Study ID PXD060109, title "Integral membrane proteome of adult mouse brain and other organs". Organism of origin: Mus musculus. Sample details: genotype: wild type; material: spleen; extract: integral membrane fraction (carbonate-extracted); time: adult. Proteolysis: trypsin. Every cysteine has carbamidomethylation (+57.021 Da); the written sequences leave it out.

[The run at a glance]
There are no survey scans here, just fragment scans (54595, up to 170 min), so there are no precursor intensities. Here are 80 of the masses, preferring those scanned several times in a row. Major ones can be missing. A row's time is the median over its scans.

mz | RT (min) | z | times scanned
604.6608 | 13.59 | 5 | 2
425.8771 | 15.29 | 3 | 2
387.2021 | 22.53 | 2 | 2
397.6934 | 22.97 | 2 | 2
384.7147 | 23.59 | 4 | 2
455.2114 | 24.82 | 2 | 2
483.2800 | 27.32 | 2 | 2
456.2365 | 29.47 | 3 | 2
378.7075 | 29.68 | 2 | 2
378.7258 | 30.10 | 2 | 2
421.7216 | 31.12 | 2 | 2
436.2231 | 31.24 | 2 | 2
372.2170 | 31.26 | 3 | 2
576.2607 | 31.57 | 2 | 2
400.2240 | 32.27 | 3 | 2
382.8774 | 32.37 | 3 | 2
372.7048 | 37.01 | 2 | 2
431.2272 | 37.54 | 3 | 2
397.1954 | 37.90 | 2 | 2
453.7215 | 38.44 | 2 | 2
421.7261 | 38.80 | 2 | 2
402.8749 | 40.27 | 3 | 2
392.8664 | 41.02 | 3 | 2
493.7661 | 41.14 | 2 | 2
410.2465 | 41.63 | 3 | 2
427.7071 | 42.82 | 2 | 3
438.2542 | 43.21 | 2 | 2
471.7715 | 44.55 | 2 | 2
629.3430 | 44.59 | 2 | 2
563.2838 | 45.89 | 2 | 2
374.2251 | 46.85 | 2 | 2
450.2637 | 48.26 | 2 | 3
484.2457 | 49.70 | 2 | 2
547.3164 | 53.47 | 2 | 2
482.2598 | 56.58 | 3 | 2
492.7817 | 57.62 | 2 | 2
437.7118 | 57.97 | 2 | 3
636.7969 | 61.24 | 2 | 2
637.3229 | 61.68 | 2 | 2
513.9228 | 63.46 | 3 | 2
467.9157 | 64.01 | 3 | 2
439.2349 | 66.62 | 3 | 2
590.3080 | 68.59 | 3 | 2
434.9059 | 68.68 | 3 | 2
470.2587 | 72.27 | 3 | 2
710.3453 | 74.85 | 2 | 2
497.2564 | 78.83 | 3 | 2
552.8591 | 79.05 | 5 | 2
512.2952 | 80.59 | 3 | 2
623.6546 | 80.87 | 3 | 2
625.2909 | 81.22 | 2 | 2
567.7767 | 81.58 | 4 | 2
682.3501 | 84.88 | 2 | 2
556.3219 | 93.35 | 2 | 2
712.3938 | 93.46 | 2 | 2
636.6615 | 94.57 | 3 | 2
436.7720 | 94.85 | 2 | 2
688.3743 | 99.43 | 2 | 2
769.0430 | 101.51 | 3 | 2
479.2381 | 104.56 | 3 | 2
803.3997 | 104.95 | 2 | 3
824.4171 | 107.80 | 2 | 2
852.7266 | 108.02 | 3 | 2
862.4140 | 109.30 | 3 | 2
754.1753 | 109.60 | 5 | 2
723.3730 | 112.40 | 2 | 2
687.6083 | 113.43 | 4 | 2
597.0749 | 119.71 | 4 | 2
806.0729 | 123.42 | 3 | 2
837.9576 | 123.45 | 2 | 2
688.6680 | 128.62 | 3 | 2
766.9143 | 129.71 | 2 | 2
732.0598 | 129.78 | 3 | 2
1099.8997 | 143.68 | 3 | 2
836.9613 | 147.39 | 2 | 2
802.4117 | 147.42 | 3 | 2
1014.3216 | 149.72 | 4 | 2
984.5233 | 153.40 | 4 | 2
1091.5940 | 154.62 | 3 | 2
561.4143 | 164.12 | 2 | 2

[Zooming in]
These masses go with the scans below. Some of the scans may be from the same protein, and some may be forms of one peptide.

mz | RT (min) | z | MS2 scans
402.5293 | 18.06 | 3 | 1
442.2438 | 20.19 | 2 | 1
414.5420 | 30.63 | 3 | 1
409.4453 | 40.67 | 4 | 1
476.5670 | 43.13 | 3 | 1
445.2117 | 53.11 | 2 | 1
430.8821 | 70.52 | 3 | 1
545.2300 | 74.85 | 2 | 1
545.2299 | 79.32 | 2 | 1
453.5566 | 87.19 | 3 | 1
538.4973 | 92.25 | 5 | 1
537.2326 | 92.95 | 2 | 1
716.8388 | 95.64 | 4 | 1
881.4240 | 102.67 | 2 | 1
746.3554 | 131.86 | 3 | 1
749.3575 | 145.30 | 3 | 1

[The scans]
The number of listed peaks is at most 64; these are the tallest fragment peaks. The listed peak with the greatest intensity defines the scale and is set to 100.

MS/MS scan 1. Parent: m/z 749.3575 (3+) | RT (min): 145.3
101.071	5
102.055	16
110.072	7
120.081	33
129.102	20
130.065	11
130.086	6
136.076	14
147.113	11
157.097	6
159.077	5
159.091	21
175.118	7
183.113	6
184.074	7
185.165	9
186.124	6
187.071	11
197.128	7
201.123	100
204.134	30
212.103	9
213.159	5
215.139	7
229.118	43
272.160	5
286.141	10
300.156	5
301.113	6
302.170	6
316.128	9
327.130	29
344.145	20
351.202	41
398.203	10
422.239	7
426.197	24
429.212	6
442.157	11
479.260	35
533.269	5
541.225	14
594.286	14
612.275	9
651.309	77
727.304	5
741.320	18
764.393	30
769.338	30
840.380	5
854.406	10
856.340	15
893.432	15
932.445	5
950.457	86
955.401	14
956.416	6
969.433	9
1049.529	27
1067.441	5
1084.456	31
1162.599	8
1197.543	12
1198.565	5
Peptide call: DLDPNDVWEIVGELGDGAFGK
Reliability: confident
From: Serine/threonine-protein kinase 10 (Stk10, O55098)
Peaks accounted for: 201.123 a2, 950.457 y10, 651.309 y7, 229.118 b2, 351.202 y3, 479.260 y5, 120.081 imm F, 1084.456 b9, 204.134 y2, 764.393 y8, 769.338 b7, 327.130 internal DPN, 1049.529 y11, 426.197 internal PNDV, 159.091 imm W, 344.145 b3, 129.102 y1-H2O, 741.320 internal PNDVWE, 102.055 imm E, 893.432 y9, 594.286 y6, 1197.543 b10, 147.113 y1, 187.071 internal GE, 442.157 internal DPND, 286.141 internal VGE, 316.128 internal WE, 212.103 internal PN, 612.275 internal PNDVW, 185.165 internal IV-CO, 1162.599 y12, 422.239 y4, 301.113 internal GDGA, 186.124 y2-H2O, 157.097 internal VG, 429.212 internal WEI, 130.086 y1-NH3, 300.156 internal GEL, 932.445 y10-H2O, 213.159 internal IV, 159.077 internal GE-CO

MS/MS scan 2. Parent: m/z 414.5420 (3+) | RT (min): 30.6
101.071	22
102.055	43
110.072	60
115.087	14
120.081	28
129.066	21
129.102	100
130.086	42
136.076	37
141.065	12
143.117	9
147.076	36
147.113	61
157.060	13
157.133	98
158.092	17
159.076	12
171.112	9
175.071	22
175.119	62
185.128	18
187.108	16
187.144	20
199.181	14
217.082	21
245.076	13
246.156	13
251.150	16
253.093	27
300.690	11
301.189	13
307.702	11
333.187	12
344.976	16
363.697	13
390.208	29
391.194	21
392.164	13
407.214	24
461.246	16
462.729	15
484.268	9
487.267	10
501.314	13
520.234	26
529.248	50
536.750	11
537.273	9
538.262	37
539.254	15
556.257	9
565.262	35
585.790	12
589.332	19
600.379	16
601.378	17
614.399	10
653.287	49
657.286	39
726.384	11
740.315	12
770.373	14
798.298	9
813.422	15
Peptide call: ALDESHNQSLK
Reliability: confident
From: Serine/threonine-protein kinase 10 (Stk10, O55098)
Peaks accounted for: 129.102 y1-H2O, 157.133 a2, 147.113 y1, 110.072 imm H, 529.248 y9²⁺, 653.287 b6, 102.055 imm E, 130.086 y1-NH3, 407.214 y7²⁺, 101.071 imm Q, 589.332 y5, 185.128 b2, 539.254 b10-H2O²⁺, 462.729 y8-H2O²⁺, 813.422 y7, 363.697 y6²⁺, 585.790 y10²⁺, 726.384 y6

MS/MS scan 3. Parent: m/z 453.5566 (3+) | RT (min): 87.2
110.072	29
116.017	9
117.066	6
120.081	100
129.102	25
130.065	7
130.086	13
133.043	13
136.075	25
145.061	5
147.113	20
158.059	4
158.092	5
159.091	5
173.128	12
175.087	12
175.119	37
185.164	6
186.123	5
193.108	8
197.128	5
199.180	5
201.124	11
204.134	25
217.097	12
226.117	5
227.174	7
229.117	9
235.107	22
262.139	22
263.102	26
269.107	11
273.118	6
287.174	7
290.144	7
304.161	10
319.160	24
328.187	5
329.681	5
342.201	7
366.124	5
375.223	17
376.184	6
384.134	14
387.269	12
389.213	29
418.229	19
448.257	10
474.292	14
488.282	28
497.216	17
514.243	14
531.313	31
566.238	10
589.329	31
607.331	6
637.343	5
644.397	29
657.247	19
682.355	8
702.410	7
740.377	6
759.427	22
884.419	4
Peptide call: HMDLCLTVVDR
Reliability: confident
From: Polypeptide N-acetylgalactosaminyltransferase 2 (Galnt2, Q6PB93)
Peaks accounted for: 175.119 y1, 589.329 y5, 110.072 imm H, 389.213 y3, 488.282 y4, 657.247 b5, 497.216 b4, 384.134 b3, 133.043 imm C(cam), 269.107 b2, 290.144 y2, 702.410 y6, 273.118 y2-NH3, 366.124 b3-H2O, 158.092 y1-NH3

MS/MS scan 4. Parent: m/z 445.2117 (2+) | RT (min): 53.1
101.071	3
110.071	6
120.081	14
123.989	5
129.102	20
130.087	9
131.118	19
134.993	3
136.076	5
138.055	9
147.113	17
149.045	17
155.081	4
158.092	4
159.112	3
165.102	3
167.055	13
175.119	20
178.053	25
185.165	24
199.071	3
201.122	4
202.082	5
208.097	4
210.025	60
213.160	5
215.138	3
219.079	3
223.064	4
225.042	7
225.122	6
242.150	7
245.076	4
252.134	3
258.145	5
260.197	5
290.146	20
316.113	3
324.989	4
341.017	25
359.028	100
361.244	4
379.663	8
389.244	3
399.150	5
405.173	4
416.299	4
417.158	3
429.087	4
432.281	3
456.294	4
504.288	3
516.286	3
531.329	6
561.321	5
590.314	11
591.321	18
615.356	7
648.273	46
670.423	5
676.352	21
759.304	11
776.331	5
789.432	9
Peptide call: LQGWDDR
Reliability: confident
From: Protein THEM6 (Them6, Q80ZW2)
Peaks accounted for: 648.273 y5, 290.146 y2, 175.119 y1, 759.304 y6-NH3, 379.663 y6-H2O²⁺, 242.150 b2, 225.122 b2-NH3, 776.331 y6, 405.173 y3, 158.092 y1-NH3, 101.071 imm Q

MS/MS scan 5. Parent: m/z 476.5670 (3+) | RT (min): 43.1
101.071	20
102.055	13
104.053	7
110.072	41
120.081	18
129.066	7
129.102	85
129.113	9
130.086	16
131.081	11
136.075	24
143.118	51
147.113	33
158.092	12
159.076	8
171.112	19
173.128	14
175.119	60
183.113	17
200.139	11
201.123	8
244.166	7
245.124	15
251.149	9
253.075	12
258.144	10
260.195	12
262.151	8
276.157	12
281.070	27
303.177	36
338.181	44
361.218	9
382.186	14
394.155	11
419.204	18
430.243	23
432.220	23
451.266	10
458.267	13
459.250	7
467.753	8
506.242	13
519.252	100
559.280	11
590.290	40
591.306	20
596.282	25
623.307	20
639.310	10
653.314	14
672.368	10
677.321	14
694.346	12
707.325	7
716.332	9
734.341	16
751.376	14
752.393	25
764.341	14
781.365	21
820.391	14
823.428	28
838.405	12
Peptide call: SLHIN(+0.98)GAGSASEQR
Reliability: probable
From: Serine/threonine-protein kinase 10 (Stk10, O55098)
Peaks accounted for: 519.252 y4, 175.119 y1, 338.181 b3, 110.072 imm H, 590.290 y5, 303.177 y2, 432.220 y3, 101.071 imm Q, 183.113 b2-H2O, 734.341 y7, 173.128 a2, 677.321 y6, 751.376 b8, 820.391 b9-H2O, 102.055 imm E, 694.346 b7, 158.092 y1-NH3, 838.405 b9, 131.081 internal SA-CO, 451.266 b4, 129.113 imm R, 251.149 internal LH, 716.332 y7-H2O, 159.076 internal SA, 201.123 b2, 129.066 internal GA

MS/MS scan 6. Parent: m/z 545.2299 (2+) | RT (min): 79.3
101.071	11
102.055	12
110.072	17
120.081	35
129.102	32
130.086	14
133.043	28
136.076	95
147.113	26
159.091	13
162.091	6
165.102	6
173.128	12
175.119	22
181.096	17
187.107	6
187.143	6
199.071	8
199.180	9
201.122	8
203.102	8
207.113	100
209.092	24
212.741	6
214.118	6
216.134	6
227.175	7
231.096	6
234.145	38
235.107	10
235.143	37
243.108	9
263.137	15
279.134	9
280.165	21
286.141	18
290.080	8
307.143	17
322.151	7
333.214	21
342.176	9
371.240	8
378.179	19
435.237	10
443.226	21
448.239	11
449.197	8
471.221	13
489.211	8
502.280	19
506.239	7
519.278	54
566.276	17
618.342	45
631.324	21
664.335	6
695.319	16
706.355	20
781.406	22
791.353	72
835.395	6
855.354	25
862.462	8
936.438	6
Peptide call: SFCEMLM(+15.99)R
Reliability: confident
From: H2-M alpha (H2-DMa, Q31621)
Peaks accounted for: 207.113 a2, 791.353 y6-CH4SO, 120.081 imm F, 133.043 imm C(cam), 855.354 y6, 175.119 y1, 631.324 y5-CH4SO, 502.280 y4-CH4SO, 566.276 y4, 695.319 y5, 102.055 imm E, 235.107 b2, 435.237 y3, 371.240 y3-CH4SO, 322.151 y2

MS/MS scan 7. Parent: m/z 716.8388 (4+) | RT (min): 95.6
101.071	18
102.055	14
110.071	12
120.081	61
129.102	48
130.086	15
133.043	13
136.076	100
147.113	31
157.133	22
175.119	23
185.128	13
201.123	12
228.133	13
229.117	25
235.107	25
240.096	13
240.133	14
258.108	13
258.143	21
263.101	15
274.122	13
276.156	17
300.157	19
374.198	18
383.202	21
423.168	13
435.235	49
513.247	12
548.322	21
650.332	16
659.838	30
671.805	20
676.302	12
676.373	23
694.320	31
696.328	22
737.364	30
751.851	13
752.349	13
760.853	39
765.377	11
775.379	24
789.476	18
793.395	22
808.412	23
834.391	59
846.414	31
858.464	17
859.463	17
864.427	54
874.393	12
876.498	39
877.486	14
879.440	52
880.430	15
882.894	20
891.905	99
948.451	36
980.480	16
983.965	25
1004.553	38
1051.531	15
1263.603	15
Peptide call: EKLCYVALDFEQ(+0.98)EM(+15.99)VTAAASSSLER
Reliability: possible
From: Beta-actin-like protein 2 (Actbl2, Q8BFZ3), if the peptide is right
Peaks accounted for: 136.076 imm Y, 120.081 imm F, 864.427 b7, 694.320 b5, 846.414 b7-H2O, 775.379 b6-H2O, 175.119 y1, 793.395 b6, 258.143 b2, 300.157 internal ALD, 240.133 b2-H2O, 102.055 a1, 423.168 internal CYV, 133.043 imm C(cam), 676.302 b5-H2O, 513.247 b4-H2O

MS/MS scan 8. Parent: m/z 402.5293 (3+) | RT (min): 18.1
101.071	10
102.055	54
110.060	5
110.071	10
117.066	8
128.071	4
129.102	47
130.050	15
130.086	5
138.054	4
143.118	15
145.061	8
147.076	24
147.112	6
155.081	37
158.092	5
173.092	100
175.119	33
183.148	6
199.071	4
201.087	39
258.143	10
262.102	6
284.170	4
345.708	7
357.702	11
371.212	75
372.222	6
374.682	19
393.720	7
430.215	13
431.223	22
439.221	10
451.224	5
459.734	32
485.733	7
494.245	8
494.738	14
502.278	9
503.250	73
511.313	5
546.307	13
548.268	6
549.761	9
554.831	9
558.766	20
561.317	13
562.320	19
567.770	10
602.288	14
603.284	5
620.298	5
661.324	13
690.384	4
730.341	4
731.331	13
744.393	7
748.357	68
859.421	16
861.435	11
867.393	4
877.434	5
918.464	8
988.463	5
Peptide call: AESGLSDRKDQ
Reliability: confident
From: Protein THEM6 (Them6, Q80ZW2)
Peaks accounted for: 173.092 a2, 503.250 y9²⁺, 748.357 y6, 102.055 imm E, 201.087 b2, 459.734 y8²⁺, 147.076 y1, 431.223 y7²⁺, 558.766 y10-H2O²⁺, 374.682 y6²⁺, 130.050 y1-NH3, 494.738 y9-NH3²⁺, 731.331 y6-NH3, 661.324 y5, 861.435 y7, 567.770 y10²⁺, 101.071 imm Q, 258.143 internal SGL, 145.061 internal SG, 494.245 y9-H2O²⁺, 117.066 internal SG-CO, 918.464 y8, 262.102 y2, 451.224 y8-NH3²⁺, 988.463 y9-NH3, 730.341 y6-H2O

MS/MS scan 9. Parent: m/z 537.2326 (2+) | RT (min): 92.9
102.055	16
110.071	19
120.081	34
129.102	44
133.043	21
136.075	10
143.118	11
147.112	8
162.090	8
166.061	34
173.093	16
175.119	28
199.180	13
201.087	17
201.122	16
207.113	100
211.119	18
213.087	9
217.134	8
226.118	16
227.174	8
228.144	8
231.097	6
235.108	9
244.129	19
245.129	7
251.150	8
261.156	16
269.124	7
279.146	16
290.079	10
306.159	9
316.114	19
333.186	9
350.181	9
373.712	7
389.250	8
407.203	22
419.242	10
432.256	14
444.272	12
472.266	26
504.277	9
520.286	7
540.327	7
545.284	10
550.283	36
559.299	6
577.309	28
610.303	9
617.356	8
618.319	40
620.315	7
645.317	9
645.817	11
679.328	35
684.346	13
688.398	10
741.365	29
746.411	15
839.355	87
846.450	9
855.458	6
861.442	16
Compared with scan 6, the neutral mass is about 15.99 Da lighter. Shared peaks include scan 6's b2 and y1. Moved by the same mass: scan 6's y2 to 306.159, y3 to 419.242, y4 to 550.283, y5 to 679.328, y6 to 839.355.
Peptide call: SFCEMLMR
Reliability: confident
From: H2-M alpha (H2-DMa, Q31621)
Peaks accounted for: 207.113 a2, 839.355 y6, 550.283 y4, 679.328 y5, 120.081 imm F, 175.119 y1, 133.043 imm C(cam), 102.055 imm E, 419.242 y3, 306.159 y2, 235.108 b2
Another precursor seems to contribute: ARPFPDGLAEDIDKGEVSAR (4+), giving 228.144 b2, 333.186 y3, 432.256 y4, 472.266 b4, 618.319 y6, 684.346 b6, 741.365 b7, 746.411 y7, 861.442 y8

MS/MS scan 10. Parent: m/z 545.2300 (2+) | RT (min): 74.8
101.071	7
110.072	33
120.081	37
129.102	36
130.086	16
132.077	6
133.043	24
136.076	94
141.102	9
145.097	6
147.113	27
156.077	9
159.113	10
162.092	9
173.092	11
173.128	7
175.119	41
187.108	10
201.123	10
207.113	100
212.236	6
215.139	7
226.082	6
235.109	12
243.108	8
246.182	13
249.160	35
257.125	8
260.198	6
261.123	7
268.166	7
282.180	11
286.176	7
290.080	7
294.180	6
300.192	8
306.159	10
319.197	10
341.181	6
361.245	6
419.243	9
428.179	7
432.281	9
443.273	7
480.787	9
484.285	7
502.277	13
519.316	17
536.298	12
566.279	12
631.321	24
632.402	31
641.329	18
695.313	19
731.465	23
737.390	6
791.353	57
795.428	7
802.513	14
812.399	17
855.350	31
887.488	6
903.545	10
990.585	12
The same precursor as scan 6, but 4 min earlier. A modification may sit on another residue here, which would move the fragments between the two sites. The peaks in common include that scan's b2, y1, y4 and y6.
Peptide call: SFCEM(+15.99)LMR
Reliability: confident
From: H2-M alpha (H2-DMa, Q31621)
Peaks accounted for: 207.113 a2, 791.353 y6-CH4SO, 175.119 y1, 120.081 imm F, 855.350 y6, 631.321 y5-CH4SO, 133.043 imm C(cam), 502.277 y4-CH4SO, 566.279 y4, 235.109 b2, 306.159 y2, 419.243 y3, 428.179 y6²⁺
Another precursor seems to contribute: VSTAVLSITAK (2+), giving 147.113 y1, 187.108 b2, 319.197 y3, 432.281 y4, 519.316 y5, 632.402 y6, 731.465 y7, 903.545 y9, 990.585 y10

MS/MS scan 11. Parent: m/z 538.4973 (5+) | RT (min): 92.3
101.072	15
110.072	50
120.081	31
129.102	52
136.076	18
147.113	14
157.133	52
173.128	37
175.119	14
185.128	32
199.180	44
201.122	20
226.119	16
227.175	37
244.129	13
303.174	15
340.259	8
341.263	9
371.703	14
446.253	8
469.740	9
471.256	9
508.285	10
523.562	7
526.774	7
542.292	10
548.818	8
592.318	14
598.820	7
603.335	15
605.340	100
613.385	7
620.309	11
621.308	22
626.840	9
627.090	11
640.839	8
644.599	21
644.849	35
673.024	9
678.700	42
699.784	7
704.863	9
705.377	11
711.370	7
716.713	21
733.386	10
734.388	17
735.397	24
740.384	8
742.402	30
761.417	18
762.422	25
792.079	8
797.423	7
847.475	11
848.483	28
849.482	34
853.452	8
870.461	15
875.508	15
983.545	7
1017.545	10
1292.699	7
Peptide call: IALDKNPETRPSAAQLLQHPFVSR
Reliability: probable
From: Serine/threonine-protein kinase 10 (Stk10, O55098)
Peaks accounted for: 605.340 y5, 157.133 a2, 110.072 imm H, 199.180 internal LL-CO, 678.700 y18³⁺, 227.175 internal LL, 185.128 b2, 120.081 imm F, 742.402 y6, 735.397 b7-NH3, 716.713 y19³⁺, 870.461 y7, 303.174 y5²⁺, 101.072 imm Q, 603.335 y16³⁺, 371.703 y6²⁺, 175.119 y1, 244.129 internal DK, 508.285 y4, 1017.545 y18²⁺, 471.256 internal LDKN, 548.818 y9²⁺, 983.545 y8

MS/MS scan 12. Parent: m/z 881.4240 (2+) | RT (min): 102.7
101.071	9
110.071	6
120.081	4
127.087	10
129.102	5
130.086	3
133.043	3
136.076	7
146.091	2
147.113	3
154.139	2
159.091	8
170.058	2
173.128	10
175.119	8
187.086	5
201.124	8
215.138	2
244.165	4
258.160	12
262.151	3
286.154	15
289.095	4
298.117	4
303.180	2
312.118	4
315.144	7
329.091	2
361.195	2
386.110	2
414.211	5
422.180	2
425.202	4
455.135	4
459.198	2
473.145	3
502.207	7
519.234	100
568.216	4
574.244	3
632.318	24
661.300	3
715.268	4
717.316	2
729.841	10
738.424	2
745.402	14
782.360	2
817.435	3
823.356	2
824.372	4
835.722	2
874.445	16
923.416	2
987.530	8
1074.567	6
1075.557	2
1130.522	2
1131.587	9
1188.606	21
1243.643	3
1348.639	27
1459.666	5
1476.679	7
Peptide call: VWQCGGSLEIIPCSR
Reliability: confident
From: Polypeptide N-acetylgalactosaminyltransferase 2 (Galnt2, Q6PB93)
Peaks accounted for: 519.234 y4, 1348.639 y12, 632.318 y5, 1188.606 y11, 874.445 y7, 286.154 b2, 745.402 y6, 258.160 a2, 729.841 y13-H2O²⁺, 173.128 internal SL-CO, 101.071 imm Q, 1131.587 y10, 201.124 internal SL, 159.091 imm W, 175.119 y1, 987.530 y8, 502.207 y4-NH3, 1476.679 y13, 315.144 internal WQ, 1074.567 y9, 414.211 b3, 1459.666 y13-NH3, 289.095 internal QC, 574.244 b4, 262.151 y2, 133.043 imm C(cam), 422.180 y3, 1130.522 b10

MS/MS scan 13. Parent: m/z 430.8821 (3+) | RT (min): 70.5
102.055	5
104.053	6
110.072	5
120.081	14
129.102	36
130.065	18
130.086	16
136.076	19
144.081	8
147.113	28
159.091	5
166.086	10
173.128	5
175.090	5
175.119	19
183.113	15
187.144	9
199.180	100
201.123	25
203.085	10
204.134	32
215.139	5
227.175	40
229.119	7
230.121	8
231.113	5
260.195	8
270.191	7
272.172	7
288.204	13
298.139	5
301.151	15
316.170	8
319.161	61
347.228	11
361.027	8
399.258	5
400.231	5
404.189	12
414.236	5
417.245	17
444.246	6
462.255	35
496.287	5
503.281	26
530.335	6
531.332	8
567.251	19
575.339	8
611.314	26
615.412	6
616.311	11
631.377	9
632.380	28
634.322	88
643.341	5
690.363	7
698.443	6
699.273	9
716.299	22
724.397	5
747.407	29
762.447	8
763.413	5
Peptide call: KGDWNDIDSIK
Reliability: confident
From: Polypeptide N-acetylgalactosaminyltransferase 2 (Galnt2, Q6PB93)
Peaks accounted for: 129.102 y1-H2O, 462.255 y4, 147.113 y1, 716.299 b6, 130.086 y1-NH3, 301.151 b3, 347.228 y3, 699.273 b6-NH3, 260.195 y2, 575.339 y5, 690.363 y6, 444.246 y4-H2O, 159.091 imm W

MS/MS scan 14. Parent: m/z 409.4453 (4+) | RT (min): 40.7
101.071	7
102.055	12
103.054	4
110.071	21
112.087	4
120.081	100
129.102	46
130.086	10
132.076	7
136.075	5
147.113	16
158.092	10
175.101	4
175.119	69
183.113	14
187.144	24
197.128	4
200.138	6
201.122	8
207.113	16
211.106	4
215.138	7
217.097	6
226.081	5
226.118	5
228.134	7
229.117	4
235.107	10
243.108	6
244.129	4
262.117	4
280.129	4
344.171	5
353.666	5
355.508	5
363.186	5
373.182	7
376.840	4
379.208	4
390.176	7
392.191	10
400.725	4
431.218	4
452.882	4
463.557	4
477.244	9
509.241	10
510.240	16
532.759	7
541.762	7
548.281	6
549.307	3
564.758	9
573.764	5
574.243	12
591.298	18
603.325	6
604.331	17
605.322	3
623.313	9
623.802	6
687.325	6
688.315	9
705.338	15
Peptide call: FNQVESDKLHM(+15.99)DR
Reliability: confident
From: Polypeptide N-acetylgalactosaminyltransferase 2 (Galnt2, Q6PB93)
Peaks accounted for: 120.081 imm F, 175.119 y1, 110.071 imm H, 510.240 y4-CH4SO, 574.243 y4, 102.055 imm E, 509.241 y8²⁺, 158.092 y1-NH3, 477.244 y8-CH4SO²⁺, 564.758 y9-H2O²⁺, 390.176 b3, 373.182 y3-CH4SO, 101.071 imm Q, 541.762 y9-CH4SO²⁺, 687.325 y5, 344.171 y5²⁺, 573.764 y9²⁺, 262.117 b2, 112.087 imm R-NH3

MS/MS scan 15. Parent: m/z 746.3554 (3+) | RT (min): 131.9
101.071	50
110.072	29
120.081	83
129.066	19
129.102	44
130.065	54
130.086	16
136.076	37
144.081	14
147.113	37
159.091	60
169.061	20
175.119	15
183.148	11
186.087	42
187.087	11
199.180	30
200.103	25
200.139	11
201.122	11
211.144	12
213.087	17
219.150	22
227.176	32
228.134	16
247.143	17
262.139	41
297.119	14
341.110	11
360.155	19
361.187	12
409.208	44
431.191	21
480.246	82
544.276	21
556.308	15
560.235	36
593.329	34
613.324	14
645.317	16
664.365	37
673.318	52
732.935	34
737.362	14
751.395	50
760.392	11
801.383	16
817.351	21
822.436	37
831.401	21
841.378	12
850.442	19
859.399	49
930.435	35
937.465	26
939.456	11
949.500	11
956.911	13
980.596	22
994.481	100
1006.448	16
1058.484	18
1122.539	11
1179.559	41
Peptide call: LPDFAEWAQGQGDASAIAFDK
Reliability: confident
From: H2-M alpha (H2-DMa, Q31621)
Peaks accounted for: 994.481 y10, 120.081 imm F, 480.246 y4, 159.091 imm W, 673.318 b6, 751.395 y7, 101.071 imm Q, 859.399 b7, 409.208 y3, 129.102 y1-H2O, 186.087 internal QG, 262.139 y2, 1179.559 y12, 664.365 y6, 822.436 y8, 147.113 y1, 560.235 internal PDFAE, 930.435 b8, 593.329 y5, 937.465 y9, 200.103 internal AQ, 431.191 internal PDFA, 831.401 a7, 544.276 b5, 360.155 internal PDF, 1058.484 b9, 213.087 internal PD, 130.086 y1-NH3, 841.378 b7-H2O, 211.144 b2, 183.148 a2, 1122.539 y11

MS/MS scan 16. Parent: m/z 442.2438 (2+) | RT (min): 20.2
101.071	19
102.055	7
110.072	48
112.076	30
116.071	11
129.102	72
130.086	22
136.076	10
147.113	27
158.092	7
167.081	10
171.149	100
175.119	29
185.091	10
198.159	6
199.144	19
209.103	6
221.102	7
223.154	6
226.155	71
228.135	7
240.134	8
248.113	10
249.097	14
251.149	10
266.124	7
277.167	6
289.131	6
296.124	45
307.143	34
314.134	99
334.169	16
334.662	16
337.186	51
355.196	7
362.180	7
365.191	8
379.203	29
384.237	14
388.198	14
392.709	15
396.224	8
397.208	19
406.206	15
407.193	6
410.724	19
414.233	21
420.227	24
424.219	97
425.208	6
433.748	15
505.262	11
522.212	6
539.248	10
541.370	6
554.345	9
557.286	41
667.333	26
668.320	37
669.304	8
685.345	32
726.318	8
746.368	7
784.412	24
Peptide call: VVQHLCK
Reliability: confident
From: Protein THEM6 (Them6, Q80ZW2)
Peaks accounted for: 171.149 a2, 129.102 y1-H2O, 110.072 imm H, 557.286 y4, 668.320 y5-NH3, 307.143 y2, 685.345 y5, 147.113 y1, 784.412 y6, 420.227 y3, 130.086 y1-NH3, 199.144 b2, 101.071 imm Q, 334.662 y5-NH3²⁺, 392.709 y6²⁺, 365.191 internal VQH, 289.131 y2-H2O

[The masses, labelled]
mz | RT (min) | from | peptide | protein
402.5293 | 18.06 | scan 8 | AESGLSDRKDQ | Them6
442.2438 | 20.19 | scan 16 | VVQHLCK | Them6
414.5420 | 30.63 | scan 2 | ALDESHNQSLK | Stk10
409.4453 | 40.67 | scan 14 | FNQVESDKLHM(+15.99)DR | Galnt2
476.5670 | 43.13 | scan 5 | SLHIN(+0.98)GAGSASEQR | Stk10
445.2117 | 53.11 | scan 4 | LQGWDDR | Them6
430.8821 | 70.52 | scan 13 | KGDWNDIDSIK | Galnt2
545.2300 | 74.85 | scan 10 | SFCEM(+15.99)LMR | H2-DMa
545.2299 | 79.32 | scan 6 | SFCEMLM(+15.99)R | H2-DMa
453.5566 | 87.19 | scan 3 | HMDLCLTVVDR | Galnt2
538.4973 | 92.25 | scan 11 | IALDKNPETRPSAAQLLQHPFVSR | Stk10
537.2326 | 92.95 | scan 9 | SFCEMLMR | H2-DMa
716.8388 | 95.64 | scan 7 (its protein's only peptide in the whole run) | EKLCYVALDFEQ(+0.98)EM(+15.99)VTAAASSSLER (uncertain) | Actbl2, if the peptide is right (rests on one peptide)
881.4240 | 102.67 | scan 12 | VWQCGGSLEIIPCSR | Galnt2
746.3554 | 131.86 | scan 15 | LPDFAEWAQGQGDASAIAFDK | H2-DMa
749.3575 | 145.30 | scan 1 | DLDPNDVWEIVGELGDGAFGK | Stk10

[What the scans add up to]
- Scans 1, 2, 5 and 11: 4 peptides of Serine/threonine-protein kinase 10 (Stk10, O55098). These scans cover residues 29-49, 273-296, 823-836 and 900-910 of its 966 residues.
- Scans 3, 12, 13 and 14: 4 peptides of Polypeptide N-acetylgalactosaminyltransferase 2 (Galnt2, Q6PB93). These scans cover residues 41-51, 103-115, 341-355 and 491-501 of its 570 residues.
- Scans 4, 8 and 16: 3 peptides of Protein THEM6 (Them6, Q80ZW2). These scans cover residues 123-129, 163-169 and 197-207 of its 207 residues.
- Scans 6, 9, 10 and 15: 2 peptides of H2-M alpha (H2-DMa, Q31621). These scans cover residues 82-110 of its 261 residues.